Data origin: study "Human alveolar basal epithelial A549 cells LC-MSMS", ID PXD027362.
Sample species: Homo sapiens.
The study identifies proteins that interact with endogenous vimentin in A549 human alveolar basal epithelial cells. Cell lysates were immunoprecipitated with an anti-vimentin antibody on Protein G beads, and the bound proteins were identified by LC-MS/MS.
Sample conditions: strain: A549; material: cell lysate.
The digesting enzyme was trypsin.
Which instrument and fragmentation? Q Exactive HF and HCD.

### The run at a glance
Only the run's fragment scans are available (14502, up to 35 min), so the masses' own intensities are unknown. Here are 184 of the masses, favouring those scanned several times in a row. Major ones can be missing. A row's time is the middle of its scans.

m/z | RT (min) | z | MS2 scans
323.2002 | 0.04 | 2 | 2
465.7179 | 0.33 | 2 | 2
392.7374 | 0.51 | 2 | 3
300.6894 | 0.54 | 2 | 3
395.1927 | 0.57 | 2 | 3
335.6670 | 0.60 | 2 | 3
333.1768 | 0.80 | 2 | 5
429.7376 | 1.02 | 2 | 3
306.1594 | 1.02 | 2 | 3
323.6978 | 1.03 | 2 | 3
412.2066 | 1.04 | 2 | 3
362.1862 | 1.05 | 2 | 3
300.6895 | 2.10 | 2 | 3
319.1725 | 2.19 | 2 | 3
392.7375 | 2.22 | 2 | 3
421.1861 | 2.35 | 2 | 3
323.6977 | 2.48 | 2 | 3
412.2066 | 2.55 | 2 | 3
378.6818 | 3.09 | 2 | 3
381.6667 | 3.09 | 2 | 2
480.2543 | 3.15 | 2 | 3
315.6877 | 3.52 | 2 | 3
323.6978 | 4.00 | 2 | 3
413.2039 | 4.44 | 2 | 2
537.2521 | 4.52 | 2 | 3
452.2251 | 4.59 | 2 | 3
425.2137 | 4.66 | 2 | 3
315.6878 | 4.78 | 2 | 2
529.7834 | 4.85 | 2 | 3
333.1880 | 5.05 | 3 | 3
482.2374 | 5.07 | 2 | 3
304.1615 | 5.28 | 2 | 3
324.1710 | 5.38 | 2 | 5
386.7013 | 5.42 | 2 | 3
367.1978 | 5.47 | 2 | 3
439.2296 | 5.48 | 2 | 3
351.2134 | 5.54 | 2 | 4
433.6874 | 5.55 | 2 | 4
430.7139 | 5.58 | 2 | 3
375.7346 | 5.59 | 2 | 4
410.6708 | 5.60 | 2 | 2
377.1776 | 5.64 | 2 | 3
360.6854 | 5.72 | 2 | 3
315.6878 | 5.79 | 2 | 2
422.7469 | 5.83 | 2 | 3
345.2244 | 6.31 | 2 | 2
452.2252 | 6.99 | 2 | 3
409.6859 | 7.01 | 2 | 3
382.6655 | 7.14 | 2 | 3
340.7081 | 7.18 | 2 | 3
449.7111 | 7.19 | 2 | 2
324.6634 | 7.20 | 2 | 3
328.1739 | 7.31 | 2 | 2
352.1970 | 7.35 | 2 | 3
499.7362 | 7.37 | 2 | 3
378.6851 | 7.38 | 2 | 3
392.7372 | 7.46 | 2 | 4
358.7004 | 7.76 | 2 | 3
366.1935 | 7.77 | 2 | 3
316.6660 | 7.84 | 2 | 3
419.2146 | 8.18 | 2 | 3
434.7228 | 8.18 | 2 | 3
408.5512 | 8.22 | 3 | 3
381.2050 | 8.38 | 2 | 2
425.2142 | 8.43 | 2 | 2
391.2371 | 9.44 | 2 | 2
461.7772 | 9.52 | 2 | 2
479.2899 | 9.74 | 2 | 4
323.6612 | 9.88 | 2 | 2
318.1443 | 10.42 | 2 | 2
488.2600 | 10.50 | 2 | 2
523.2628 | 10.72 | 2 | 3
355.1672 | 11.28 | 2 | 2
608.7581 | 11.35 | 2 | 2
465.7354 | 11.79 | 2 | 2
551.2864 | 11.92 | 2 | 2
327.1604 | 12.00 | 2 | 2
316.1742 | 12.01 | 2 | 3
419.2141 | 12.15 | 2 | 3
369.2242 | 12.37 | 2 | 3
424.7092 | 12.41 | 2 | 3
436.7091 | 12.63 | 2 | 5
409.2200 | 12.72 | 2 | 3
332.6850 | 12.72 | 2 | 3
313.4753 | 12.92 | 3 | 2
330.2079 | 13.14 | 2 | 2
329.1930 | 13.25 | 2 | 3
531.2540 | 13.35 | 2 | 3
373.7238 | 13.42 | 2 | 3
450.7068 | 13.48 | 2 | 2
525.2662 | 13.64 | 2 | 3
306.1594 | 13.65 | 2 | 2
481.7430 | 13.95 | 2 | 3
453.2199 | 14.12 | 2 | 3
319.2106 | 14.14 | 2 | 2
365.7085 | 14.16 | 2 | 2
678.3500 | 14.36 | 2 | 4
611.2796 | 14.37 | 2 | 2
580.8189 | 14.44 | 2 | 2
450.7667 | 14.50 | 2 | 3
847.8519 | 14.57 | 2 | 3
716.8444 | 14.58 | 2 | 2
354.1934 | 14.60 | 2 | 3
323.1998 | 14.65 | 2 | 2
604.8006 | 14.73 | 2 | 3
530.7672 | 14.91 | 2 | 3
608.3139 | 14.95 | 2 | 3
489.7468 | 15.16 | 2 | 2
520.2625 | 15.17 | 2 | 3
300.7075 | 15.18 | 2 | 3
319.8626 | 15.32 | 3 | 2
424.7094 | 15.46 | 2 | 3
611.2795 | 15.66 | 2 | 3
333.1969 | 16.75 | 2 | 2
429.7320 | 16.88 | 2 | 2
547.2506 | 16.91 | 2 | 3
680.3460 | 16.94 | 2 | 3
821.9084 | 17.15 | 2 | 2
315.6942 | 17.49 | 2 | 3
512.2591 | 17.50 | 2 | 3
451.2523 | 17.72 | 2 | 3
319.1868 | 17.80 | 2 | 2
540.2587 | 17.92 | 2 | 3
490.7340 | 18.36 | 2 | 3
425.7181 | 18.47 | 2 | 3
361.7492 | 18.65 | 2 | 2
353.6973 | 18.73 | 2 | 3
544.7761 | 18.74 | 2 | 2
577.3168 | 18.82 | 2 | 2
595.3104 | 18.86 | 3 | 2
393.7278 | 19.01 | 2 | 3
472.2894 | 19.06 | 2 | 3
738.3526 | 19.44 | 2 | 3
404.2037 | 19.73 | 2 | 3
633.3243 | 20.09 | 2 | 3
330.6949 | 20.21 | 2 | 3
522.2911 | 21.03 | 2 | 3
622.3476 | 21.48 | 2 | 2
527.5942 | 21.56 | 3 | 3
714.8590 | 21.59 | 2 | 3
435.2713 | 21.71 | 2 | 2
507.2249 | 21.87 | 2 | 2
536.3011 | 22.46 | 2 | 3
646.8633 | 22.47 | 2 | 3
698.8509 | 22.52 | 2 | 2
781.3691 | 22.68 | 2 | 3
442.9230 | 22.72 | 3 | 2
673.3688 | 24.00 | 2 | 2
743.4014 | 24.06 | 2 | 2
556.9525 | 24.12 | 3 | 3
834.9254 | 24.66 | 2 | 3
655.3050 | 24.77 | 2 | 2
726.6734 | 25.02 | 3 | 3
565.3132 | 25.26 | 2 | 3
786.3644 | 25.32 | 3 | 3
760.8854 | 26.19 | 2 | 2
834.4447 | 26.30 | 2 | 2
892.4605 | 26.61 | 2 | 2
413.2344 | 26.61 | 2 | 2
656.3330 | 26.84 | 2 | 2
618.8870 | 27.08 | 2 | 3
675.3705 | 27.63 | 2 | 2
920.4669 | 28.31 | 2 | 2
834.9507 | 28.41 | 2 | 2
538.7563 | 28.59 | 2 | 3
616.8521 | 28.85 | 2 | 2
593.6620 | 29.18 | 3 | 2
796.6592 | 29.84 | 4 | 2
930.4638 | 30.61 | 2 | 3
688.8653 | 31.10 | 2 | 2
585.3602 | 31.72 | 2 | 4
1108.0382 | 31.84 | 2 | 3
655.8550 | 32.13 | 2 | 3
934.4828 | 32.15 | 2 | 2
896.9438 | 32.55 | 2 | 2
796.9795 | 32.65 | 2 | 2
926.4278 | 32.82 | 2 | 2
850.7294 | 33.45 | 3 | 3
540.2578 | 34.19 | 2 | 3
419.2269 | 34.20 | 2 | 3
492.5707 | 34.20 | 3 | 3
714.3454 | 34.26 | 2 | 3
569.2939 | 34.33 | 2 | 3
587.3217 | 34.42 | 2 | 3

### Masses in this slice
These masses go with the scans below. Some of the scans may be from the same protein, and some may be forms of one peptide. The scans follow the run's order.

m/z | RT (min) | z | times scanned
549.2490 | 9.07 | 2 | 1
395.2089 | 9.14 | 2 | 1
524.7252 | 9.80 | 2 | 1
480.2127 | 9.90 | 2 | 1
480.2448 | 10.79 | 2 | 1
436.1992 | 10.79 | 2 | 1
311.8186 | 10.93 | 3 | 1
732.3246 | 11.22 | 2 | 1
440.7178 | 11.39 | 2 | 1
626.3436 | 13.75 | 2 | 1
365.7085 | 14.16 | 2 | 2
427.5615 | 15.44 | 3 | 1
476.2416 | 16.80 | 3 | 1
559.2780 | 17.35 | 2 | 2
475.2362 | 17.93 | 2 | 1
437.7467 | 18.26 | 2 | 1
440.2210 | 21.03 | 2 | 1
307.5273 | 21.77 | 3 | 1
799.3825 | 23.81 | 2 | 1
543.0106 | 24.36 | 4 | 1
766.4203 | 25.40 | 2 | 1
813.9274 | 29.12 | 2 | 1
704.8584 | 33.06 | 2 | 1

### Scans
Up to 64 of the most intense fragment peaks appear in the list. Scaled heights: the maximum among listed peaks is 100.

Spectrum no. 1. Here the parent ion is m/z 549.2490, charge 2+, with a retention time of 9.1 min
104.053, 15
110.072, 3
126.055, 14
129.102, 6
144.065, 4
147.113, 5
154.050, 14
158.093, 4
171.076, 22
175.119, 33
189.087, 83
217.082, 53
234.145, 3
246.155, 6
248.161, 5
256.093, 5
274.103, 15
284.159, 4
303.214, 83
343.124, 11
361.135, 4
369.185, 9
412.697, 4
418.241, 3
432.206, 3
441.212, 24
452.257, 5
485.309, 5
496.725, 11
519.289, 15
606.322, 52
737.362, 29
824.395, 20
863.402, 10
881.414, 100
Peak identities: y1+ +R 175.12 | y2+ +K 303.21 | y3+ +D 418.24 | y4+ +T 519.29 | y5+ +S 606.32 | y6+ +M 737.36 | y6++ 369.19 | y7+ +S 824.40 | y7++ 412.70 | y8+ +G 881.41 | y8++ 441.21 | b2+ +SE 217.08 | b3+ +G 274.10 | b4+ +S 361.14 | y1-NH3+ 158.09 | y8-H2O+ 863.40 | y8-H2O++ 432.21 | y9-H2O++ 496.73 | b3-H2O+ 256.09 | b4-H2O+ 343.12 | a2+ 189.09 | immonium M 104.05
Sequences that fit: {"SEGSMSTDKR": 0.99}
From: SAFB-like transcription modulator (SLTM, Q9NWH9)

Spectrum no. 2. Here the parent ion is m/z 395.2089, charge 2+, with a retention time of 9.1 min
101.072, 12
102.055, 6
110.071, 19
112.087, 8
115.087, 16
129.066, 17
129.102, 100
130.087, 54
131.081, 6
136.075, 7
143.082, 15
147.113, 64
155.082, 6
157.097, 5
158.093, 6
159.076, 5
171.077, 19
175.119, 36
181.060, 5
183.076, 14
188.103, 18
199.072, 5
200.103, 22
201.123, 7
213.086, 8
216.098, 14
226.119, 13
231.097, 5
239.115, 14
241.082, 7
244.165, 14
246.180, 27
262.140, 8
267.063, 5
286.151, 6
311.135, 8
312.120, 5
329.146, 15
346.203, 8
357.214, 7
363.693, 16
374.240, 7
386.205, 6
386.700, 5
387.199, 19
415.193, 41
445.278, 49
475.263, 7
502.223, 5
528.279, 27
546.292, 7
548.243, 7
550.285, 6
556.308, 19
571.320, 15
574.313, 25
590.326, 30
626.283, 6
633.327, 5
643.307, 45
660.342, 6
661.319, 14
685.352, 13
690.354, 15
Peak identities: y1+ +K 147.11 | y2+ +V 246.18 | y3+ +Q 374.24 | y4+ +A 445.28 | y5+ +E 574.31 | b2+ +NT 216.10 | b6+ 643.31 | y1-H2O+ 129.10 | y1-NH3+ 130.09 | y3-NH3+ 357.21 | y5-H2O+ 556.31 | b2-NH3+ 199.07 | b6-NH3+ 626.28 | a2+ 188.10 | parent-H2O++ 386.21 | parent-NH3++ 386.70 | int EAQ-H2O 311.14 | int EAQ 329.15 | immonium Q 101.07 | immonium E 102.06
Sequences that fit: {"NTEAQVK": 0.85, "KDGLGGDK": 0.10}

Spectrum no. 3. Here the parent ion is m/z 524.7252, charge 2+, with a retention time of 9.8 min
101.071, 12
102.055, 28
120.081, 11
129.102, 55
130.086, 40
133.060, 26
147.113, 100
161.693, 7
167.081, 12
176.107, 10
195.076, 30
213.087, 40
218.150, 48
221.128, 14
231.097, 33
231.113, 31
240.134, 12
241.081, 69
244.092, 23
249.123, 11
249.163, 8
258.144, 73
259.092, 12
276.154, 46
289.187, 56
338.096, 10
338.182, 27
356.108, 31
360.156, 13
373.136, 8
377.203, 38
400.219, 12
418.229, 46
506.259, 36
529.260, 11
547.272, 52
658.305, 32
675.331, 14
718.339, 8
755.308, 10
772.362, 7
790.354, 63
Peak identities: y1+ +K 147.11 | y2+ +A 218.15 | y3+ +A 289.19 | y4+ +E 418.23 | y5+ +E 547.27 | y6+ +Q 675.33 | y7+ +D 790.35 | b2+ +EE 259.09 | y1-H2O+ 129.10 | y1-NH3+ 130.09 | y4-H2O+ 400.22 | y5-H2O+ 529.26 | y6-NH3+ 658.31 | b2-H2O+ 241.08 | b3-H2O+ 356.11 | a1+ 102.06 | a2+ 231.10 | int DQ 244.09 | int EDQ 373.14 | immonium Q 101.07
Sequences that fit: {"EEDQEEAAK": 0.99}
From: Ribosome biogenesis regulatory protein homolog (RRS1, Q15050)

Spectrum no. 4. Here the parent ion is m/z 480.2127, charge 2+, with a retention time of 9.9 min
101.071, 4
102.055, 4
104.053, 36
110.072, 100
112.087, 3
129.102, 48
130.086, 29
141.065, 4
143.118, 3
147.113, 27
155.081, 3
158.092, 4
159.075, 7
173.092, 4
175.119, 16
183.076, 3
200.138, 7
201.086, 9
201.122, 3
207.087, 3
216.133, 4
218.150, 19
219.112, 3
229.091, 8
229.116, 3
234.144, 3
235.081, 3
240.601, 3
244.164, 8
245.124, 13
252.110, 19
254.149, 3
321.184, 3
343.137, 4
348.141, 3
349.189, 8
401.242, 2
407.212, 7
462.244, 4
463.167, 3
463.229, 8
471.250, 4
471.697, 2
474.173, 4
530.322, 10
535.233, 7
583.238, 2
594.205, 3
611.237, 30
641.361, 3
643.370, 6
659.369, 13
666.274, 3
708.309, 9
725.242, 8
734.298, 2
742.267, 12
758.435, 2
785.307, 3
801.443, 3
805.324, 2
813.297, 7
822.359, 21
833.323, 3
Peak identities: y1+ +K 147.11 | y2+ +A 218.15 | y3+ +M 349.19 | y6+ +NNM 708.31 | y7+ +N 822.36 | b2+ +HN 252.11 | b4++ +NN 240.60 | b5+ +M 611.24 | b6+ +M 742.27 | b7+ +A 813.30 | y1-H2O+ 129.10 | y1-NH3+ 130.09 | y2-H2O+ 200.14 | y2-NH3+ 201.12 | y7-NH3+ 805.32 | b2-NH3+ 235.08 | b3-H2O+ 348.14 | b4-NH3+ 463.17 | b5-NH3+ 594.21 | b6-NH3+ 725.24 | a5+ 583.24 | parent-NH3++ 471.70 | int NN 229.09 | int NNN 343.14 | int NNNM 474.17 | immonium M 104.05 | immonium H 110.07
Sequences that fit: {"HNNNMMAK": 0.99}
From: Cytospin-B (SPECC1, Q5M775)

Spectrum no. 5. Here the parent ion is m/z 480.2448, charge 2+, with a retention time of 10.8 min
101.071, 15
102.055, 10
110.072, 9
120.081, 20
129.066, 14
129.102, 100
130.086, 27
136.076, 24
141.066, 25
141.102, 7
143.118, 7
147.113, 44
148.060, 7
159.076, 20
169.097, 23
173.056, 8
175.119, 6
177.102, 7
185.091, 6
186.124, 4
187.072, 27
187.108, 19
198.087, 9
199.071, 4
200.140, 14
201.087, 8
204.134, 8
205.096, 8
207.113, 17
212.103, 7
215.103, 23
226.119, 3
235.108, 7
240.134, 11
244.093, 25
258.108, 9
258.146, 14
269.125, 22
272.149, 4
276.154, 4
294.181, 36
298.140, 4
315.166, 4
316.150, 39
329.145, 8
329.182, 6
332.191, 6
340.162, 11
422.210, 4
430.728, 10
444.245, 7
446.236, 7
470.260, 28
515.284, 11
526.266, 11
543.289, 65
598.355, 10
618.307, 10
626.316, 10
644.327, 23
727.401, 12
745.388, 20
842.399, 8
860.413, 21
Peak identities: y1+ +K 147.11 | y2+ +G 204.13 | y3+ +Q 332.19 | y4+ +N 446.24 | y5+ +P 543.29 | y5++ 272.15 | y7+ +TT 745.39 | y8+ +D 860.41 | b2+ +VD 215.10 | b3+ +T 316.15 | y1-H2O+ 129.10 | y1-NH3+ 130.09 | y2-H2O+ 186.12 | y3-NH3+ 315.17 | y5-NH3+ 526.27 | y8-H2O+ 842.40 | b3-H2O+ 298.14 | a2+ 187.11 | int PNQ 340.16 | immonium Q 101.07
Sequences that fit: {"VDTTPNQGK": 0.99}
From: Ribosome-binding protein 1 (RRBP1, Q9P2E9)
Likely interfering peptide: ADGAEAKPAE/2 at m/z 479.73, with y1+ 148.06 | b2+ 187.07 | b3+ 244.09 | y4+ 444.25 | y5+ 515.28 | y6+ 644.33

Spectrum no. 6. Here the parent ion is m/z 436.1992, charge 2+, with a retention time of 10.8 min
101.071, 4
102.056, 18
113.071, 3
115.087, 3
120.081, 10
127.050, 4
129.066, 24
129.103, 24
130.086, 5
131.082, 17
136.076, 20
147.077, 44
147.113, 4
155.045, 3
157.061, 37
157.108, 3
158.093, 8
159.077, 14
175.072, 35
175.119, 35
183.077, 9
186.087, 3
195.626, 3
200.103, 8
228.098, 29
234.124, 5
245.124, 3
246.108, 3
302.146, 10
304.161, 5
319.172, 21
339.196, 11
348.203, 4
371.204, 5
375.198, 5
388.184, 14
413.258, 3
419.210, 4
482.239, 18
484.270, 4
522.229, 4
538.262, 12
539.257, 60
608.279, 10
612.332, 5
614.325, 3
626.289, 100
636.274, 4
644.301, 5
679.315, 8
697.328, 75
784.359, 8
Peak identities: y1+ +R 175.12 | y3+ +GS 319.17 | y4+ +Y 482.24 | y5+ +G 539.26 | y6+ +S 626.29 | y7+ +A 697.33 | y8+ +S 784.36 | b2+ +SS 175.07 | b3+ +A 246.11 | y1-H2O+ 157.11 | y1-NH3+ 158.09 | y2-NH3+ 245.12 | y3-NH3+ 302.15 | y5-NH3+ 522.23 | y6-H2O+ 608.28 | y7-H2O+ 679.32 | b2-H2O+ 157.06 | b3-H2O+ 228.10 | a2+ 147.08 | int SA-CO 131.08 | int SA 159.08 | immonium Y 136.08
Sequences that fit: {"SSASGYGSR": 0.99}
From: SAFB-like transcription modulator (SLTM, Q9NWH9)

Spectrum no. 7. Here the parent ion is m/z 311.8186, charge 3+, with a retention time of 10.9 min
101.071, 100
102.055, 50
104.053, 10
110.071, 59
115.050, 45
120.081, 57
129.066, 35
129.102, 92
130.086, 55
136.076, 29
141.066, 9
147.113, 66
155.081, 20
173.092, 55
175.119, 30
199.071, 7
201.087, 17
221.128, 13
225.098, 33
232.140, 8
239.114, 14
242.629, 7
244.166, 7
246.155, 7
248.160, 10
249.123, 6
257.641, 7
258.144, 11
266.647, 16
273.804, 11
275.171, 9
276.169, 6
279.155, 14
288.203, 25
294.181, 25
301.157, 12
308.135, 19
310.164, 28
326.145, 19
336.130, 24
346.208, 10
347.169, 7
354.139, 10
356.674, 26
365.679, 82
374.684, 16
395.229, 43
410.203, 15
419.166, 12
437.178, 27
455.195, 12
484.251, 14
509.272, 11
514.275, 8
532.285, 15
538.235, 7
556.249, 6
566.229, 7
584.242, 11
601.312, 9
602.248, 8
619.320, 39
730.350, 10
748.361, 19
Peak identities: y1+ +K 147.11 | y2+ +F 294.18 | y3+ +T 395.23 | y4+ +H 532.29 | y4++ 266.65 | y5+ +S 619.32 | y5++ 310.16 | y6+ +E 748.36 | y6++ 374.68 | y7++ +A 410.20 | y7+++ 273.80 | b2+ +GG 115.05 | y1-H2O+ 129.10 | y1-NH3+ 130.09 | y2-H2O+ 276.17 | y4-H2O+ 514.28 | y4-H2O++ 257.64 | y5-H2O+ 601.31 | y5-H2O++ 301.16 | y6-H2O+ 730.35 | y6-H2O++ 365.68 | int GA-CO 101.07 | int GA 129.07 | int AE-CO 173.09 | int AE 201.09 | int TF-CO 221.13 | int SH 225.10 | int HT 239.11 | int TF 249.12 | int SHT-H2O 308.14 | int SHT 326.15 | int ESH-H2O 336.13 | int ESH 354.14 | immonium E 102.06 | immonium H 110.07 | immonium F 120.08
Sequences that fit: {"GGAESHTFK": 0.99}
From: Cysteine-rich protein 1 (CRIP1, P50238)

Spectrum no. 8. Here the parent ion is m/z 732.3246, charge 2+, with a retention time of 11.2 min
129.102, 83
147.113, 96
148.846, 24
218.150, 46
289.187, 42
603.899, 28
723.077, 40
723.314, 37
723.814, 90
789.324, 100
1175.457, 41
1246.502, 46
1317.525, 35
Compared with scan 3, this peptide measures about 415.20 Da heavier. Shared peaks include that scan's y1+, y2+ and y3+.
Peak identities: y1+ +K 147.11 | y2+ +A 218.15 | y3+ +A 289.19 | b6+ 789.32 | b9+ +QEE 1175.46 | b10+ +A 1246.50 | y1-H2O+ 129.10 | parent-H2O++ 723.31 | parent-NH3++ 723.81
Sequences that fit: {"QMREEDQEEAAK": 0.90}
From: Ribosome biogenesis regulatory protein homolog (RRS1, Q15050)

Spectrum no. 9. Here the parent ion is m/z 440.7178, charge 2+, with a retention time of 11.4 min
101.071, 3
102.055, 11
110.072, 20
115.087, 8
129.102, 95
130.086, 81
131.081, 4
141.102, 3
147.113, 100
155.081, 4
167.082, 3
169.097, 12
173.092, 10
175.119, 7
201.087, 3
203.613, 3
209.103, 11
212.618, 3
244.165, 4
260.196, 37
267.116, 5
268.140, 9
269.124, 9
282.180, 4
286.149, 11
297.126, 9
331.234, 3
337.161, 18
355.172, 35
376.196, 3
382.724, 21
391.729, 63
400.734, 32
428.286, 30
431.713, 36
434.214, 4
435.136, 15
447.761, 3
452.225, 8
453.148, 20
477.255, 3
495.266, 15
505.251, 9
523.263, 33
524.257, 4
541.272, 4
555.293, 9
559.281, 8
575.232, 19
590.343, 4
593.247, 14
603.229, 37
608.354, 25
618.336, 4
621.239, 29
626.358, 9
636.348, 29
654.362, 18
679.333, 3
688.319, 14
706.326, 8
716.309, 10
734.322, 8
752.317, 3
Peak identities: y1+ +K 147.11 | y2+ +I 260.20 | b5+ 621.24 | b6+ +I 734.32 | y1-H2O+ 129.10 | y1-NH3+ 130.09 | b5-H2O+ 603.23 | b6-H2O+ 716.31 | a6+ 706.33 | parent-H2O++ 431.71
Sequences that fit: {"KDMMDIK": 0.80}
From: Intermembrane lipid transfer protein VPS13A (VPS13A, Q96RL7), if the peptide is right

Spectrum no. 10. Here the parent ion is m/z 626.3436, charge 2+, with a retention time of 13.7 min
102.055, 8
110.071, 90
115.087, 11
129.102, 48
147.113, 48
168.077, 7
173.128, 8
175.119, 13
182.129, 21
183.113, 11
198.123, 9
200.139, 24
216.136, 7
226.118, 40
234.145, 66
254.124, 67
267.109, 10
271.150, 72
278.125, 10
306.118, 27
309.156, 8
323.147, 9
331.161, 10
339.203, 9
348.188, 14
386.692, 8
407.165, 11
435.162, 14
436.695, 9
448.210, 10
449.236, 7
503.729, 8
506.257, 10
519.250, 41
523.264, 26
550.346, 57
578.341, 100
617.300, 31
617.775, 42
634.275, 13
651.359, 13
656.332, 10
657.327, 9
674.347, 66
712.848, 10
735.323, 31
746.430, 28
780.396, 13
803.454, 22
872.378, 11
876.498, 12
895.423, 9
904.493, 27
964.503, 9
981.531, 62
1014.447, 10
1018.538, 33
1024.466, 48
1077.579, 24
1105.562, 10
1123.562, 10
Peak identities: y1+ +K 147.11 | y2+ +S 234.15 | y3+ +N 348.19 | y4+ +T 449.24 | y5+ +G 506.26 | y7+ +PA 674.35 | y10+ +PPL 981.53 | b2+ +NR 271.15 | b5+ +PPL 578.34 | b7+ +PA 746.43 | b8+ +G 803.45 | b9+ +T 904.49 | b10+ +N 1018.54 | b11+ +S 1105.56 | y1-H2O+ 129.10 | y2-H2O+ 216.14 | y3-NH3+ 331.16 | y7-H2O+ 656.33 | y7-NH3+ 657.33 | y10-NH3+ 964.50 | b2-NH3+ 254.12 | a5+ 550.35 | a11+ 1077.58 | int PAG 226.12 | int LPAG 339.20
Sequences that fit: {"NRPPLPAGTNSK": 0.99}
From: Lamina-associated polypeptide 2, isoform alpha (TMPO, P42166)

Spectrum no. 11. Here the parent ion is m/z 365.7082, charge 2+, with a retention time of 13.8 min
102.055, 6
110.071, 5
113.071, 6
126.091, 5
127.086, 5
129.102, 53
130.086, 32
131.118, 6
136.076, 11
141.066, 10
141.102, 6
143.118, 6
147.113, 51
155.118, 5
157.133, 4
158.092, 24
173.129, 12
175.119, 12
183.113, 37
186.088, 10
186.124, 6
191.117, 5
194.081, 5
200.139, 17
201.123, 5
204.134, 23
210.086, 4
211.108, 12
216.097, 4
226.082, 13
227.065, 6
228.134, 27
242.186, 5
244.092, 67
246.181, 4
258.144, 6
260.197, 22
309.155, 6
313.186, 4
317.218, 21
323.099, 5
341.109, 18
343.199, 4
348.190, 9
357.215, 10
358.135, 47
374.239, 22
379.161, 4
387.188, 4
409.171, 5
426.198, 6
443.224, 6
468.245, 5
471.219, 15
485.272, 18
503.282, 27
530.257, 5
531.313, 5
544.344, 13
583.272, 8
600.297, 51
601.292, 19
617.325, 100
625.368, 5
Peak identities: y1+ +K 147.11 | y2+ +L 260.20 | y3+ +G 317.22 | y4+ +G 374.24 | b2+ +DQ 244.09 | b5+ +LGG 471.22 | y1-H2O+ 129.10 | y1-NH3+ 130.09 | y2-H2O+ 242.19 | y4-NH3+ 357.22 | b2-H2O+ 226.08 | b2-NH3+ 227.07 | a2+ 216.10 | a5+ 443.22 | int LGG 228.13
Sequences that fit: {"DQLGGLK": 0.90}
From: E3 ubiquitin-protein ligase HERC2 (HERC2, O95714)

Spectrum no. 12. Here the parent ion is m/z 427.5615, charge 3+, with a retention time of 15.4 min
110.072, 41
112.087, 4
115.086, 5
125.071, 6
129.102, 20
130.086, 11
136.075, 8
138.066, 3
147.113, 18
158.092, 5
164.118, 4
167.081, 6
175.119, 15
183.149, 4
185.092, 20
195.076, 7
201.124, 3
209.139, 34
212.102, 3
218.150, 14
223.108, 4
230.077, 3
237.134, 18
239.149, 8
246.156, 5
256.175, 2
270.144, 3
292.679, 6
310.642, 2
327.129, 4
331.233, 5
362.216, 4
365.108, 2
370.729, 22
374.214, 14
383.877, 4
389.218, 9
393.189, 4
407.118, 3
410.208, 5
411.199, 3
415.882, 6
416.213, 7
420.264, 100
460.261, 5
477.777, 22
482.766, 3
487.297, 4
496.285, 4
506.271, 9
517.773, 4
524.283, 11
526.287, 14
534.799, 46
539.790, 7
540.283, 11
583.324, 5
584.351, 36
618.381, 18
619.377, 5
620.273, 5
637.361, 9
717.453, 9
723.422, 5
Peak identities: y1+ +R 175.12 | y2+ +A 246.16 | y3+ +Q 374.21 | y4+ +I 487.30 | y5+ +P 584.35 | y5++ 292.68 | y6++ +R 370.73 | y7++ +V 420.26 | y8++ +D 477.78 | y9++ +N 534.80 | y10++ +P 583.32 | y10+++ 389.22 | b3+ +DPN 327.13 | y1-NH3+ 158.09 | y6-NH3+ 723.42 | y6-NH3++ 362.22 | y9-NH3++ 526.29 | b2-H2O+ 195.08 | a2+ 185.09 | int PN 212.10 | int ND 230.08 | int VR 256.18 | immonium R-NH3 112.09
Sequences that fit: {"DPNDVRPIQAR": 0.99}
From: Pinin (PNN, Q9H307)

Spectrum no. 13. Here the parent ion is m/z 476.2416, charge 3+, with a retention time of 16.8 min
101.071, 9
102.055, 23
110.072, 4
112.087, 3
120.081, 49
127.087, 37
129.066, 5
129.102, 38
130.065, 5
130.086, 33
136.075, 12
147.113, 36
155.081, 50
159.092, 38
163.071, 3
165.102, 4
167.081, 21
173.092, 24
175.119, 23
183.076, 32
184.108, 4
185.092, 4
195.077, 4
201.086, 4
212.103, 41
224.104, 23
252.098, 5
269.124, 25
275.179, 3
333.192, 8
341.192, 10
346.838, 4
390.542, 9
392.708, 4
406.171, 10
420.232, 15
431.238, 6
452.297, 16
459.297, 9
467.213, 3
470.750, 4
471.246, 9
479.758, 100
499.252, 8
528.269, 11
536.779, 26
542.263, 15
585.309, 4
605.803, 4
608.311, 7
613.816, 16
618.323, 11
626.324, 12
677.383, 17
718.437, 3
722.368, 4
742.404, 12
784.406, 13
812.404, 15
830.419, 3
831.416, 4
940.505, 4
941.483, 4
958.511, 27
Peak identities: y1+ +K 147.11 | y2+ +W 333.19 | y5+ +PTS 618.32 | y8+ +PSR 958.51 | y8++ 479.76 | y9++ +N 536.78 | y10++ +P 585.31 | y10+++ 390.54 | y11++ +G 613.82 | b2+ +EA 201.09 | y1-H2O+ 129.10 | y1-NH3+ 130.09 | y8-H2O+ 940.51 | y8-NH3+ 941.48 | y8-H2O++ 470.75 | y8-NH3++ 471.25 | y9-NH3++ 528.27 | b2-H2O+ 183.08 | a1+ 102.06 | a2+ 173.09 | int AG-CO 101.07 | int GP-CO 127.09 | int AG 129.07 | int GP 155.08 | int PS-H2O 167.08 | int PN-CO 184.11 | int PS 185.09 | int PN 212.10 | int GPN 269.12 | int PSR 341.19 | int PSRPTS 626.32 | immonium R-NH3 112.09 | immonium W 159.09
Sequences that fit: {"EAGPNPSRPTSWK": 0.99}
From: SAFB-like transcription modulator (SLTM, Q9NWH9)

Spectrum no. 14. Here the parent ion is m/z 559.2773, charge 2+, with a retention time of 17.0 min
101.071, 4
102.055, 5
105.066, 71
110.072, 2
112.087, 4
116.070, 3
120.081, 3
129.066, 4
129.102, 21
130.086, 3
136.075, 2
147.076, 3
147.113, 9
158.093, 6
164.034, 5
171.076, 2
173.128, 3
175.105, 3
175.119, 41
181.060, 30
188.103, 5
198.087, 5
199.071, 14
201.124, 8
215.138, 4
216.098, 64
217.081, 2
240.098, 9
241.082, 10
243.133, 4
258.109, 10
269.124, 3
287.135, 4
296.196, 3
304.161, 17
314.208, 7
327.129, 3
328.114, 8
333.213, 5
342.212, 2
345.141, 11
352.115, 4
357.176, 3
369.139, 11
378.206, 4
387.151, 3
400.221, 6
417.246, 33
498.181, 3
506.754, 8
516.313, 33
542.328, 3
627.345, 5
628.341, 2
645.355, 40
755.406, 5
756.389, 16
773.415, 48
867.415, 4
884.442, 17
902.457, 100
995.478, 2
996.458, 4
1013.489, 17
Peak identities: y1+ +R 175.12 | y2+ +E 304.16 | y3+ +L 417.25 | y4+ +V 516.31 | y5+ +E 645.36 | y6+ +Q 773.42 | y7+ +E 902.46 | b2+ +SQ 216.10 | b3+ +E 345.14 | y1-NH3+ 158.09 | y2-NH3+ 287.14 | y3-NH3+ 400.22 | y5-H2O+ 627.35 | y6-H2O+ 755.41 | y6-NH3+ 756.39 | y6-H2O++ 378.21 | y7-H2O+ 884.44 | y8-NH3+ 1013.49 | y8-H2O++ 506.75 | b2-H2O+ 198.09 | b2-NH3+ 199.07 | b3-H2O+ 327.13 | b3-NH3+ 328.11 | a2+ 188.10 | int LE-CO 215.14 | int QE-H2O 240.10 | int LE 243.13 | int QE 258.11 | int QEV 357.18 | int EQE-H2O 369.14 | int EQE 387.15 | immonium Q 101.07 | immonium E 102.06 | immonium R-NH3 112.09
Sequences that fit: {"SQEQEVLER": 0.99}
From: Apoptotic chromatin condensation inducer in the nucleus (ACIN1, Q9UKV3)

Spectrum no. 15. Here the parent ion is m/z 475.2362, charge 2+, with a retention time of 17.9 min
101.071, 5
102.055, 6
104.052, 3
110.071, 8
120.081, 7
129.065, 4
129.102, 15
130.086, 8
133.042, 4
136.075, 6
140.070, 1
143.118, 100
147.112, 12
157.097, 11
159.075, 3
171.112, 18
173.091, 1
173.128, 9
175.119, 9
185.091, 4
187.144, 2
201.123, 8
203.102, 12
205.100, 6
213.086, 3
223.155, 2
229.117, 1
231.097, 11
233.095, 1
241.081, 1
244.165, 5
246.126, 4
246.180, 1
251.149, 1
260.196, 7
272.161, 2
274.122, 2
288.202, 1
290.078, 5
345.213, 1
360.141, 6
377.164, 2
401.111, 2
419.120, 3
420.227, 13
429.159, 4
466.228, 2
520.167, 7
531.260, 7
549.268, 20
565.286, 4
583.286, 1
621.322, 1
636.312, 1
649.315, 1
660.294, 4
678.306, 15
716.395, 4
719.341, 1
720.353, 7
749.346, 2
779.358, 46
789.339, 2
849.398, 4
Peak identities: y1+ +K 147.11 | y2+ +L 260.20 | y3+ +C[+57.0215] 420.23 | y4+ +E 549.27 | y5+ +E 678.31 | y6+ +T 779.36 | b2+ +GI 171.11 | b3+ +T 272.16 | y1-H2O+ 129.10 | y1-NH3+ 130.09 | y4-H2O+ 531.26 | y5-H2O+ 660.29 | a2+ 143.12 | a3+ 244.17 | parent-H2O++ 466.23 | int TE-CO 203.10 | int TE-H2O 213.09 | int TE 231.10 | int C[+57.0215]L-CO 246.13 | int C[+57.0215]L 274.12 | int EC[+57.0215] 290.08 | int TEE 360.14 | int EEC[+57.0215]-H2O 401.11 | int EEC[+57.0215] 419.12 | int TEEC[+57.0215] 520.17 | immonium E 102.06 | immonium C(cam) 133.04
Sequences that fit: {"GITEEC[+57.0215]LK": 0.99}
From: Apoptotic chromatin condensation inducer in the nucleus (ACIN1, Q9UKV3)

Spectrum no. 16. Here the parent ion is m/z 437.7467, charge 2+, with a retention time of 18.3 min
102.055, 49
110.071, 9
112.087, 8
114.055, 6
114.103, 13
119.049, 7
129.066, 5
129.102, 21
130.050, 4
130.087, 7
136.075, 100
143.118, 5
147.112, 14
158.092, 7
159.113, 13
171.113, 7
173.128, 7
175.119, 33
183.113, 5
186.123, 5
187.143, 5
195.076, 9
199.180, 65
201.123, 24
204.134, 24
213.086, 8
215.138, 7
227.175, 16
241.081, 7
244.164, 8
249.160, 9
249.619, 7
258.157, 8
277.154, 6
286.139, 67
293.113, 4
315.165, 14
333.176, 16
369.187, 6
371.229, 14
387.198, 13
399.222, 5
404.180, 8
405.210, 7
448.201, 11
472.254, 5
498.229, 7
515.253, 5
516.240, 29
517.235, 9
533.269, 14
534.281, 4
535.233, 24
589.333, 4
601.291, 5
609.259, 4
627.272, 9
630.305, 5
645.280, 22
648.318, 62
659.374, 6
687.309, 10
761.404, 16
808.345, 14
Peak identities: y1+ +K 147.11 | y2+ +G 204.13 | y3+ +E 333.18 | y4+ +D 448.20 | y5+ +S 535.23 | y6+ +L 648.32 | y7+ +I 761.40 | b2+ +II 227.18 | y1-H2O+ 129.10 | y1-NH3+ 130.09 | y2-H2O+ 186.12 | y3-H2O+ 315.17 | y6-H2O+ 630.31 | a2+ 199.18 | immonium E 102.06
Sequences that fit: {"IILSDEGK": 0.99}
From: Transcriptional enhancer factor TEF-3 (TEAD4, Q15561) (or a close relative)

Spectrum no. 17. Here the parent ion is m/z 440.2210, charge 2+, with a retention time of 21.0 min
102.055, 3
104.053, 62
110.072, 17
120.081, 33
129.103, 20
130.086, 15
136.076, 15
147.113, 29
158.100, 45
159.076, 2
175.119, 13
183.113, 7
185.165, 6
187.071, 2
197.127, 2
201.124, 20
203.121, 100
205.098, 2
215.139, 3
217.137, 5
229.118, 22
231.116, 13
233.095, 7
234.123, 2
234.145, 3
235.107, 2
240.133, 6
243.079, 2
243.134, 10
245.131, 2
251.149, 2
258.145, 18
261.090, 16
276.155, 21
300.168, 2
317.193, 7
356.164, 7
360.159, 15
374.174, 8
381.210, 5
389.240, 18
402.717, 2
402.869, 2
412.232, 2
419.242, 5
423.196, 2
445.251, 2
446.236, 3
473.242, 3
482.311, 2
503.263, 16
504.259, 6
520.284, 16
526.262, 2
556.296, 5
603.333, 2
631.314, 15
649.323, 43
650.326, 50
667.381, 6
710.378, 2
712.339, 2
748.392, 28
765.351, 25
Peak identities: y1+ +K 147.11 | y2+ +E 276.16 | y3+ +L 389.24 | y4+ +M 520.28 | y5+ +E 649.32 | y6+ +V 748.39 | b2+ +MV 231.12 | b3+ +E 360.16 | y1-H2O+ 129.10 | y1-NH3+ 130.09 | y2-H2O+ 258.15 | y5-H2O+ 631.31 | a2+ 203.12 | int VE-CO 201.12 | int LE-CO 215.14 | int ML-CO 217.14 | int VE 229.12 | int EM-CO 233.10 | int EM-H2O 243.08 | int LE 243.13 | int ML 245.13 | int EM 261.09 | int EML-H2O 356.16 | int EML 374.17 | int VEML 473.24 | immonium E 102.06 | immonium M 104.05
Sequences that fit: {"MVEMLEK": 0.99}
From: p21-activated protein kinase-interacting protein 1 (PAK1IP1, Q9NWT1)

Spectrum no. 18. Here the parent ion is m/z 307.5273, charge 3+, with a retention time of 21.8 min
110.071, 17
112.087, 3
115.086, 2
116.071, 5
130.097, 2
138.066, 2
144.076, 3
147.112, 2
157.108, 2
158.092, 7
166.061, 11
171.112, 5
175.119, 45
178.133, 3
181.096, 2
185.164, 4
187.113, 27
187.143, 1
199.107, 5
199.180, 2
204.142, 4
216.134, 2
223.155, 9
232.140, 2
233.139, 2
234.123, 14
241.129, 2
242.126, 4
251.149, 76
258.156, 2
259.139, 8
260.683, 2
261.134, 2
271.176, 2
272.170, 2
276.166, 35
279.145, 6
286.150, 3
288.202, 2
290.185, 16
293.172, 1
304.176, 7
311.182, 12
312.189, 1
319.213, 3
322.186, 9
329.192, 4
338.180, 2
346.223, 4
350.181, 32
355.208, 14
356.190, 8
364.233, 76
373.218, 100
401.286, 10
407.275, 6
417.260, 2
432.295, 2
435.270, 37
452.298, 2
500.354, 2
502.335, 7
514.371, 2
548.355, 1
Peak identities: y1+ +R 175.12 | y2+ +T 276.17 | y3+ +P 373.22 | y3++ 187.11 | b2+ +LH 251.15 | b3+ +L 364.23 | b4+ +A 435.27 | b5+ +I 548.36 | y1-H2O+ 157.11 | y1-NH3+ 158.09 | y2-H2O+ 258.16 | y2-NH3+ 259.14 | y3-H2O+ 355.21 | y3-NH3+ 356.19 | b2-H2O+ 233.14 | b3-H2O+ 346.22 | b4-H2O+ 417.26 | a2+ 223.16 | a4+ 407.28 | int PT-CO 171.11 | int PT-H2O 181.10 | int PT 199.11 | int IPT 312.19 | int HLA 322.19 | immonium H 110.07 | immonium R-NH3 112.09
Sequences that fit: {"LHLAIPTR": 0.99}
From: GTP-binding protein 4 (GTPBP4, Q9BZE4)

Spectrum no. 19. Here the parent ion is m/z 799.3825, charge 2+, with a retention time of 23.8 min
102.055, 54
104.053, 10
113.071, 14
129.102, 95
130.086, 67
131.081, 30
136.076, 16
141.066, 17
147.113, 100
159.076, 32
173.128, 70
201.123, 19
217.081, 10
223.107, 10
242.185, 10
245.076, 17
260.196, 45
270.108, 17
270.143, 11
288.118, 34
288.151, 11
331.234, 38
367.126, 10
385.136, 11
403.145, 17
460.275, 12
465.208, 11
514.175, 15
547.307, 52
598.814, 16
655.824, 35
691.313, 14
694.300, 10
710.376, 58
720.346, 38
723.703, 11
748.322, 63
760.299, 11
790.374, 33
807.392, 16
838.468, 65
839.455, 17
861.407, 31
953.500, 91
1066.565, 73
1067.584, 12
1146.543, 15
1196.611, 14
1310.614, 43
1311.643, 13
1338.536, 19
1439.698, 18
Peak identities: y1+ +K 147.11 | y2+ +L 260.20 | y3+ +A 331.23 | y4+ +E 460.28 | y5+ +S 547.31 | y6+ +Y 710.38 | y7+ +K 838.47 | y8+ +D 953.50 | y9+ +L 1066.57 | y11++ +DE 655.82 | y12+ +E 1439.70 | y12++ 720.35 | b2+ +GT 159.08 | b3+ +E 288.12 | b4+ +D 403.15 | b7+ +ELD 760.30 | y1-H2O+ 129.10 | y1-NH3+ 130.09 | y2-H2O+ 242.19 | b2-H2O+ 141.07 | b3-H2O+ 270.11 | b4-H2O+ 385.14 | b5-H2O+ 514.18 | a2+ 131.08 | parent-H2O++ 790.37 | int SE 217.08 | int ED 245.08 | immonium E 102.06 | immonium Y 136.08
Sequences that fit: {"GTEDELDKYSEALK": 0.99}
From: Tropomyosin alpha-1 chain (TPM1, P09493) (or a close relative)

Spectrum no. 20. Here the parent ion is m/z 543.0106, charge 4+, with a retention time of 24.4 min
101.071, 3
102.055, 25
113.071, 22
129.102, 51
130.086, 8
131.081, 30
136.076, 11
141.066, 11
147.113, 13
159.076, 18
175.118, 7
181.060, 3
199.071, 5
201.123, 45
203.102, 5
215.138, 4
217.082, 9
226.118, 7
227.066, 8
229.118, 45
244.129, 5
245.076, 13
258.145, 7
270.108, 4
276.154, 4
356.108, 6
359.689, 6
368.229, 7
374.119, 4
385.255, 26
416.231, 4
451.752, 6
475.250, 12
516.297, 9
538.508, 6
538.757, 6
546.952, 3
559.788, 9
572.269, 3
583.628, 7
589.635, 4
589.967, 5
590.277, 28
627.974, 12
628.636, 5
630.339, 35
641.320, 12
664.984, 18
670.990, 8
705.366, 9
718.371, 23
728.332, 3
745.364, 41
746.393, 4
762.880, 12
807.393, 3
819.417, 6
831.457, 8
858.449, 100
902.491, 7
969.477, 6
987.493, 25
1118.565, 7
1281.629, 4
Compared with scan 19, the neutral mass is about 571.26 Da heavier. The peaks in common include scan 19's b2+ and y1+. Shifted by that mass: that scan's y2+ to 831.46 (y7+ here), y3+ to 902.49 (y8+ here), y5+ to 1118.57 (y10+ here), y6+ to 1281.63 (y11+ here).
Peak identities: y1+ +K 147.11 | y2+ +E 276.15 | y4+ +AQ 475.25 | y5+ +D 590.28 | y6+ +K 718.37 | y6++ 359.69 | y7+ +L 831.46 | y7++ 416.23 | y8+ +A 902.49 | y8++ 451.75 | y10+ +SE 1118.57 | y10++ 559.79 | y11+ +Y 1281.63 | y11++ 641.32 | y12++ +K 705.37 | y13++ +D 762.88 | y14++ +L 819.42 | y15+++ +E 589.64 | y16+++ +D 627.97 | y17+++ +E 670.99 | b2+ +GT 159.08 | y1-H2O+ 129.10 | y1-NH3+ 130.09 | y2-H2O+ 258.15 | y5-H2O+ 572.27 | b2-H2O+ 141.07 | b3-H2O+ 270.11 | a2+ 131.08 | parent-H2O++++ 538.51 | parent-NH3++++ 538.76 | int EDE-H2O 356.11 | int EDE 374.12 | immonium Q 101.07 | immonium E 102.06 | immonium Y 136.08 | y15+++ isotope 589.97
Sequences that fit: {"GTEDELDKYSEALKDAQEK": 0.99}
From: Tropomyosin alpha-1 chain (TPM1, P09493) (or a close relative)
Likely interfering peptide: VELDNMPLR/2 at m/z 543.78, with y1+ 175.12 | b2+ 229.12 | y3+ 385.26 | y4+ 516.30 | y5+ 630.34 | y6+ 745.36 | y7+ 858.45 | y8+ 987.49

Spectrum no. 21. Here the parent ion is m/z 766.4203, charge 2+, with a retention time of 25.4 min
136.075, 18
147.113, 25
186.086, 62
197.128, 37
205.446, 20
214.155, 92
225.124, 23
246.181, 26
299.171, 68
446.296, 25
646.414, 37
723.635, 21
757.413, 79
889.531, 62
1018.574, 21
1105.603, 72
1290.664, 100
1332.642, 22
Peak identities: y1+ +K 147.11 | y2+ +V 246.18 | y4+ +SL 446.30 | y6+ +SL 646.41 | y9+ +GSV 889.53 | y10+ +E 1018.57 | y11+ +S 1105.60 | b3+ +QLG 299.17 | b2-NH3+ 225.12 | a2+ 214.16 | parent-H2O++ 757.41 | int GQ 186.09
Sequences that fit: {"QLGQSEGSVSLSLVK": 0.99}
From: RNA exonuclease 4 (REXO4, Q9GZR2)

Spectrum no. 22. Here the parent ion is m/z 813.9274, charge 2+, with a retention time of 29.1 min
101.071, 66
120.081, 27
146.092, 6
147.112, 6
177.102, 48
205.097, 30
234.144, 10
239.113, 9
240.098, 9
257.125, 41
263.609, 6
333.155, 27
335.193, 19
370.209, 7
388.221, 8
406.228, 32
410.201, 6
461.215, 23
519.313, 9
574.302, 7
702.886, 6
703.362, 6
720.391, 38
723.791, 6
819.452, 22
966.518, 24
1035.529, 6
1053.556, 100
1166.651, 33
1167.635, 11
Peak identities: y1+ +K 147.11 | y2+ +S 234.14 | y3+ +T 335.19 | y4+ +A 406.23 | y5+ +I 519.31 | y7+ +NS 720.39 | y8+ +V 819.45 | y9+ +F 966.52 | y10+ +S 1053.56 | y11+ +I 1166.65 | b2+ +GF 205.10 | b3+ +Q 333.16 | b4+ +Q 461.22 | b5+ +I 574.30 | y4-H2O+ 388.22 | y7-NH3+ 703.36 | y13-H2O++ 702.89 | a2+ 177.10 | int QQ 257.13 | int QQI 370.21 | immonium Q 101.07 | immonium F 120.08
Sequences that fit: {"GFQQISFVNSIATSK": 0.99}
From: DNA topoisomerase 2-alpha (TOP2A, P11388)

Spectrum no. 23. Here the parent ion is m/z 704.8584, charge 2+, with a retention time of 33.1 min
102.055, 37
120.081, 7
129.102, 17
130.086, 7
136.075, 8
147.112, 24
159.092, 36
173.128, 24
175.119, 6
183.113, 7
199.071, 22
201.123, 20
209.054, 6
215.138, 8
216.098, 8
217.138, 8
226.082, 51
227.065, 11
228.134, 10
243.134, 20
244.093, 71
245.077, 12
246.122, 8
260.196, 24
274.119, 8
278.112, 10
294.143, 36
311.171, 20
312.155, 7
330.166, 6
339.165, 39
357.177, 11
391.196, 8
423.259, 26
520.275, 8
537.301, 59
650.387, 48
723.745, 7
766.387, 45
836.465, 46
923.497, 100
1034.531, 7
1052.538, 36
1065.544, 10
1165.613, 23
Peak identities: y1+ +K 147.11 | y2+ +L 260.20 | y3+ +Y 423.26 | y4+ +N 537.30 | y5+ +L 650.39 | y6+ +W 836.47 | y7+ +S 923.50 | y8+ +E 1052.54 | y9+ +L 1165.61 | b2+ +EN 244.09 | b3+ +L 357.18 | y1-H2O+ 129.10 | y1-NH3+ 130.09 | y4-NH3+ 520.28 | y8-H2O+ 1034.53 | b2-H2O+ 226.08 | b2-NH3+ 227.07 | b3-H2O+ 339.17 | a1+ 102.06 | a2+ 216.10 | int LE-CO 215.14 | int NL 228.13 | int LE 243.13 | int SW-CO 246.12 | int SW 274.12 | int NY 278.11 | int LES-H2O 312.16 | int LES 330.17 | int LNY 391.20 | immonium Y 136.08 | immonium W 159.09
Sequences that fit: {"ENLESWLNYLK": 0.99}
From: Guanine nucleotide-binding protein-like 3 (GNL3, Q9BVP2)

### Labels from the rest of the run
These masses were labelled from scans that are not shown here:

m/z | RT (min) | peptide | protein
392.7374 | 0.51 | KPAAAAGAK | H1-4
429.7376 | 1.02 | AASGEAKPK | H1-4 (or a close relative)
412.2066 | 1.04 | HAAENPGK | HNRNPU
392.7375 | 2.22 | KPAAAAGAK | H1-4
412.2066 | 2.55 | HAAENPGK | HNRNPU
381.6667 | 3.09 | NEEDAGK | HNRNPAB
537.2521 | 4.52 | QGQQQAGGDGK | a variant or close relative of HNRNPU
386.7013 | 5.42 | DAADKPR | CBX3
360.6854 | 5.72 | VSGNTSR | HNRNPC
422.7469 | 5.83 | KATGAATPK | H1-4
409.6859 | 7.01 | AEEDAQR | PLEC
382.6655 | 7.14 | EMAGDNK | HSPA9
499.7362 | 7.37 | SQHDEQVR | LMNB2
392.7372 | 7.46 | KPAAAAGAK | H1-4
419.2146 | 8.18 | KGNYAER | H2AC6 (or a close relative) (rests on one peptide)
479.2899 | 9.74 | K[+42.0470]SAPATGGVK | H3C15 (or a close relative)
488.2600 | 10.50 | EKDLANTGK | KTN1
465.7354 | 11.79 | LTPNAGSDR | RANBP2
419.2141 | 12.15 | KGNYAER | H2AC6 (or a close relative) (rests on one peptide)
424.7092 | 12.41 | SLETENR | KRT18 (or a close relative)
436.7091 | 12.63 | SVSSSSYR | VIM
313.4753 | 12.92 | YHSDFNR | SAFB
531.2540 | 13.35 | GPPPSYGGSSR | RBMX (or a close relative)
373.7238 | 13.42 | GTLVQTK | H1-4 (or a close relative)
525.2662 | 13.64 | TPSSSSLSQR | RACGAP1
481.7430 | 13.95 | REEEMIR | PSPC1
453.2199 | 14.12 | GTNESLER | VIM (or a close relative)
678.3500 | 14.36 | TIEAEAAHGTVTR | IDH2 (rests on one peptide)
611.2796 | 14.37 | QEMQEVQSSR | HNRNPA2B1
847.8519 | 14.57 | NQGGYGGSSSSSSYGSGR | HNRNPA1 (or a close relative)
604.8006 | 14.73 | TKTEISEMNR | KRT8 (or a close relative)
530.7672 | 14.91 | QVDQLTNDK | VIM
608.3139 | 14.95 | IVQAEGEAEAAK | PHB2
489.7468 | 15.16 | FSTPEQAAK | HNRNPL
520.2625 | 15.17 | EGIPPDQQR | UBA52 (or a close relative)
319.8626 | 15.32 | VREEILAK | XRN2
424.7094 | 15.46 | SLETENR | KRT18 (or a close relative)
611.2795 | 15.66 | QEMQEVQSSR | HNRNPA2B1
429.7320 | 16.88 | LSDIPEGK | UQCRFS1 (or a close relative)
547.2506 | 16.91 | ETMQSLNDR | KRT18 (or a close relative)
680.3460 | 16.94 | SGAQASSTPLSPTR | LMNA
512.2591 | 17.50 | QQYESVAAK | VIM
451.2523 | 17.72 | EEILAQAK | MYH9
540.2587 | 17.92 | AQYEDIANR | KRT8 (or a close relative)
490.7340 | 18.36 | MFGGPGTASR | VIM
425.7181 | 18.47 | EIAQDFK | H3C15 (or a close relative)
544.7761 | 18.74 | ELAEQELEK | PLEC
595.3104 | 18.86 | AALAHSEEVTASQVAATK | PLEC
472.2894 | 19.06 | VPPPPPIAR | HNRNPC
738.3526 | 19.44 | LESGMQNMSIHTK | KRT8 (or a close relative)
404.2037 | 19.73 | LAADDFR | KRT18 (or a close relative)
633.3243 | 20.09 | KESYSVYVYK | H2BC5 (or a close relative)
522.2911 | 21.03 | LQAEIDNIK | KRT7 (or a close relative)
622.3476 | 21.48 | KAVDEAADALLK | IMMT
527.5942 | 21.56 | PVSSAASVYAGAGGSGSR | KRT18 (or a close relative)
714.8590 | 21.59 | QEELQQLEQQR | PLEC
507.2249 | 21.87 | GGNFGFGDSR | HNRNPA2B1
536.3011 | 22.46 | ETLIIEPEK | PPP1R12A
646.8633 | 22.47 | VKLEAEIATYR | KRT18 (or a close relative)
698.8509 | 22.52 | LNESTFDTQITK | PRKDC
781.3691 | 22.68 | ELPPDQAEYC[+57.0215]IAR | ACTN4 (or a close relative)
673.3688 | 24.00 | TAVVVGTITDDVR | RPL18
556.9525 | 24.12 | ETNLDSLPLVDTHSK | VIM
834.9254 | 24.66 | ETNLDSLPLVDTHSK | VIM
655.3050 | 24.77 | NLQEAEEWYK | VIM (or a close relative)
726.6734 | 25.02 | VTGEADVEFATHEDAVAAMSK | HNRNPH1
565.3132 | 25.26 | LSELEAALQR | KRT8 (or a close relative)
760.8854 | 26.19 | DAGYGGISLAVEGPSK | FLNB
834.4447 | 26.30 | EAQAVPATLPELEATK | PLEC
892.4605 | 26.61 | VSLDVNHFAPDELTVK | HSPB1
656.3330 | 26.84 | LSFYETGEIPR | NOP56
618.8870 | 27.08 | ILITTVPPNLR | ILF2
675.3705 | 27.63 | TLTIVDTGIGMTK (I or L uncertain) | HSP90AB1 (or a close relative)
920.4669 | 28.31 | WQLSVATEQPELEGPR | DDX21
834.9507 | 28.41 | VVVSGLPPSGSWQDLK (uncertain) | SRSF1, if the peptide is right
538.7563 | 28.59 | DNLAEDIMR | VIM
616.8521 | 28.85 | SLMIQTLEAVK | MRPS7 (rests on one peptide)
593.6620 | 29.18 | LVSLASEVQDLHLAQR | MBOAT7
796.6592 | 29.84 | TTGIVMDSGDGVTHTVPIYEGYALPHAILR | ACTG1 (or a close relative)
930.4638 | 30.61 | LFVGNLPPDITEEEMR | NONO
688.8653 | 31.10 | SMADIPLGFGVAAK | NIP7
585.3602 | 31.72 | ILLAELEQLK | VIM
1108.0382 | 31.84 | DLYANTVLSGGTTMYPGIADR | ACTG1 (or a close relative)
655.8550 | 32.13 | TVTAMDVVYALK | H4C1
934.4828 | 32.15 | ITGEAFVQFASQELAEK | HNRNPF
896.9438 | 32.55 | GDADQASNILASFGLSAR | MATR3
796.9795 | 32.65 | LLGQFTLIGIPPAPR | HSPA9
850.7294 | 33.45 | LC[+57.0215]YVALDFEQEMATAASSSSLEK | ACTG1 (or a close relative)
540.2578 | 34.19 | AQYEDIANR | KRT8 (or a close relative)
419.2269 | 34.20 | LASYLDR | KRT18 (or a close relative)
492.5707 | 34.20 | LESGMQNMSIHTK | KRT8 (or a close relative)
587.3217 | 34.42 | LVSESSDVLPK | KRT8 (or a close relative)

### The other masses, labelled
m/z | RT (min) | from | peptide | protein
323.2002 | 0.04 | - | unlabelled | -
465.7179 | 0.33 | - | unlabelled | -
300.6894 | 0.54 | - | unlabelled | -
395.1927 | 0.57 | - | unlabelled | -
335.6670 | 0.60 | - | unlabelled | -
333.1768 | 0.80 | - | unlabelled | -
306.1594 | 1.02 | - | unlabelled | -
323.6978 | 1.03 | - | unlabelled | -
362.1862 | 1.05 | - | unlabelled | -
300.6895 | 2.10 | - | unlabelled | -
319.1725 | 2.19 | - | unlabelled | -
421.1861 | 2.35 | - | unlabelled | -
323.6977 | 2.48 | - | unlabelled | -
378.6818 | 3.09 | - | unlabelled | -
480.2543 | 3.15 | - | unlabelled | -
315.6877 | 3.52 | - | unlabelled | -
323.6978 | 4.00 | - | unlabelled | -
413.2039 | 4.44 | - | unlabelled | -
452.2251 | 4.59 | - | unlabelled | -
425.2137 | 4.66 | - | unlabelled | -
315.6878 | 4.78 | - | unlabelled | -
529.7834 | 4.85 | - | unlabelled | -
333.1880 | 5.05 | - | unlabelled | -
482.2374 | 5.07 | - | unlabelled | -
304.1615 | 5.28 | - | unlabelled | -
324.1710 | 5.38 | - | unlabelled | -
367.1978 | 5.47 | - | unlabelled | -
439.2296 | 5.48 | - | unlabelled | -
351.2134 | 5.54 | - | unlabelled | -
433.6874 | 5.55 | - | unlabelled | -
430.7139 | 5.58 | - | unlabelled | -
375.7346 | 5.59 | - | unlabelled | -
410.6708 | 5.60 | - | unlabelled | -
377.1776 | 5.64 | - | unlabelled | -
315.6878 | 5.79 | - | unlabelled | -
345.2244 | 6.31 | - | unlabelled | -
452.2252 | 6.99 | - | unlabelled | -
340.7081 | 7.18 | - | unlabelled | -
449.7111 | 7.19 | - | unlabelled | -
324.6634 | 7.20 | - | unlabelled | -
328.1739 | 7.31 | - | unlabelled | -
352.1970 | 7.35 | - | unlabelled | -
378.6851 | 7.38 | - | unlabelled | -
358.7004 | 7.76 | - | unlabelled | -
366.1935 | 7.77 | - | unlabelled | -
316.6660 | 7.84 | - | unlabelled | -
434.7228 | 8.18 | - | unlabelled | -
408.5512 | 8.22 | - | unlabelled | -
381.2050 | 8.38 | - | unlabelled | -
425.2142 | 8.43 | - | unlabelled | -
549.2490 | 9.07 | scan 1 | SEGSMSTDKR | SLTM
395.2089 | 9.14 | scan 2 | NTEAQVK | -
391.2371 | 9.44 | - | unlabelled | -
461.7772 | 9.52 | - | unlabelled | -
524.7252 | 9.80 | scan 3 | EEDQEEAAK | RRS1
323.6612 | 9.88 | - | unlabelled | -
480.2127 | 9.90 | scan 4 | HNNNMMAK | SPECC1
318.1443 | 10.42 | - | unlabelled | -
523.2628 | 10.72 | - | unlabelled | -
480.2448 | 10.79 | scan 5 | VDTTPNQGK | RRBP1
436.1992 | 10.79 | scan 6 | SSASGYGSR | SLTM
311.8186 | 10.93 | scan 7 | GGAESHTFK | CRIP1
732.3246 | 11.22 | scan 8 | QMREEDQEEAAK | RRS1
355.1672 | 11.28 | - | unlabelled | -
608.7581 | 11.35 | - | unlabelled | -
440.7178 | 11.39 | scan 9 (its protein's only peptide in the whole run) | KDMMDIK (uncertain) | VPS13A, if the peptide is right (rests on one peptide)
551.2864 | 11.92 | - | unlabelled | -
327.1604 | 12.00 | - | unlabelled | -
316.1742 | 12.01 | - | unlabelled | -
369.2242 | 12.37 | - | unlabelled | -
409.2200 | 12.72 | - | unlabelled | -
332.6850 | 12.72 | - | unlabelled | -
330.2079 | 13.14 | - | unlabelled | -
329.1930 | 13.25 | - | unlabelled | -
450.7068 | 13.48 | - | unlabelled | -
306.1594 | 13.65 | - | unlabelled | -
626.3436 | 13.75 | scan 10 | NRPPLPAGTNSK | TMPO
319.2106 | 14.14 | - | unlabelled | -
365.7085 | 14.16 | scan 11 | DQLGGLK | HERC2
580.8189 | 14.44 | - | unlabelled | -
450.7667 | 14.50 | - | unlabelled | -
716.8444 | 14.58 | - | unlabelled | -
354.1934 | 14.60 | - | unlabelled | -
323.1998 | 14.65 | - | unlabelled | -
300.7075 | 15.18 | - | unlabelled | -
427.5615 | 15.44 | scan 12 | DPNDVRPIQAR | PNN
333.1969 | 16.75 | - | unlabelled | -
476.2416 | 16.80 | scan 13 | EAGPNPSRPTSWK | SLTM
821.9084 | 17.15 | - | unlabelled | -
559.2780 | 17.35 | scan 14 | SQEQEVLER | ACIN1
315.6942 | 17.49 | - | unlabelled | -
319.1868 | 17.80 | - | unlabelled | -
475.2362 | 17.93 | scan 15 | GITEEC[+57.0215]LK | ACIN1
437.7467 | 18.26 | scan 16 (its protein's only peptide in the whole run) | IILSDEGK | TEAD4 (or a close relative) (rests on one peptide)
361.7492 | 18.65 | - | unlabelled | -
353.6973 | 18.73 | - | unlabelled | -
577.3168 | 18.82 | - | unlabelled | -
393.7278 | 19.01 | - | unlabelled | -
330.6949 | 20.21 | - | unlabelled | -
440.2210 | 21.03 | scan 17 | MVEMLEK | PAK1IP1
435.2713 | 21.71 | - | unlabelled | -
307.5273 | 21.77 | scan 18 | LHLAIPTR | GTPBP4
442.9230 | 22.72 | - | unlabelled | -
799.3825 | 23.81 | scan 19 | GTEDELDKYSEALK | TPM1 (or a close relative)
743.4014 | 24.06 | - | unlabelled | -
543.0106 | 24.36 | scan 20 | GTEDELDKYSEALKDAQEK | TPM1 (or a close relative)
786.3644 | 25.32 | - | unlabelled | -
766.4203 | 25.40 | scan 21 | QLGQSEGSVSLSLVK | REXO4
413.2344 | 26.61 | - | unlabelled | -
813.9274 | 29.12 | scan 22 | GFQQISFVNSIATSK | TOP2A
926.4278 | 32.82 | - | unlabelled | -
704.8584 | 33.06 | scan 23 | ENLESWLNYLK | GNL3
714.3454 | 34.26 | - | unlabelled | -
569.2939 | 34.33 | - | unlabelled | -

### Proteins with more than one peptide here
- Scans 1, 6 and 13: 3 peptides of SAFB-like transcription modulator (SLTM, Q9NWH9). These scans cover residues 872-894 and 922-930 of its 1034 residues.
- Scans 3 and 8: 2 peptides of Ribosome biogenesis regulatory protein homolog (RRS1, Q15050). These scans cover residues 291-302 of its 365 residues.
- Scans 14 and 15: 2 peptides of Apoptotic chromatin condensation inducer in the nucleus (ACIN1, Q9UKV3). These scans cover residues 328-336 and 541-548 of its 1341 residues.
- Scans 19 and 20: 2 peptides of Tropomyosin alpha-1 chain (TPM1, P09493). These scans cover residues 52-70 of its 284 residues. Each could also come from a close relative.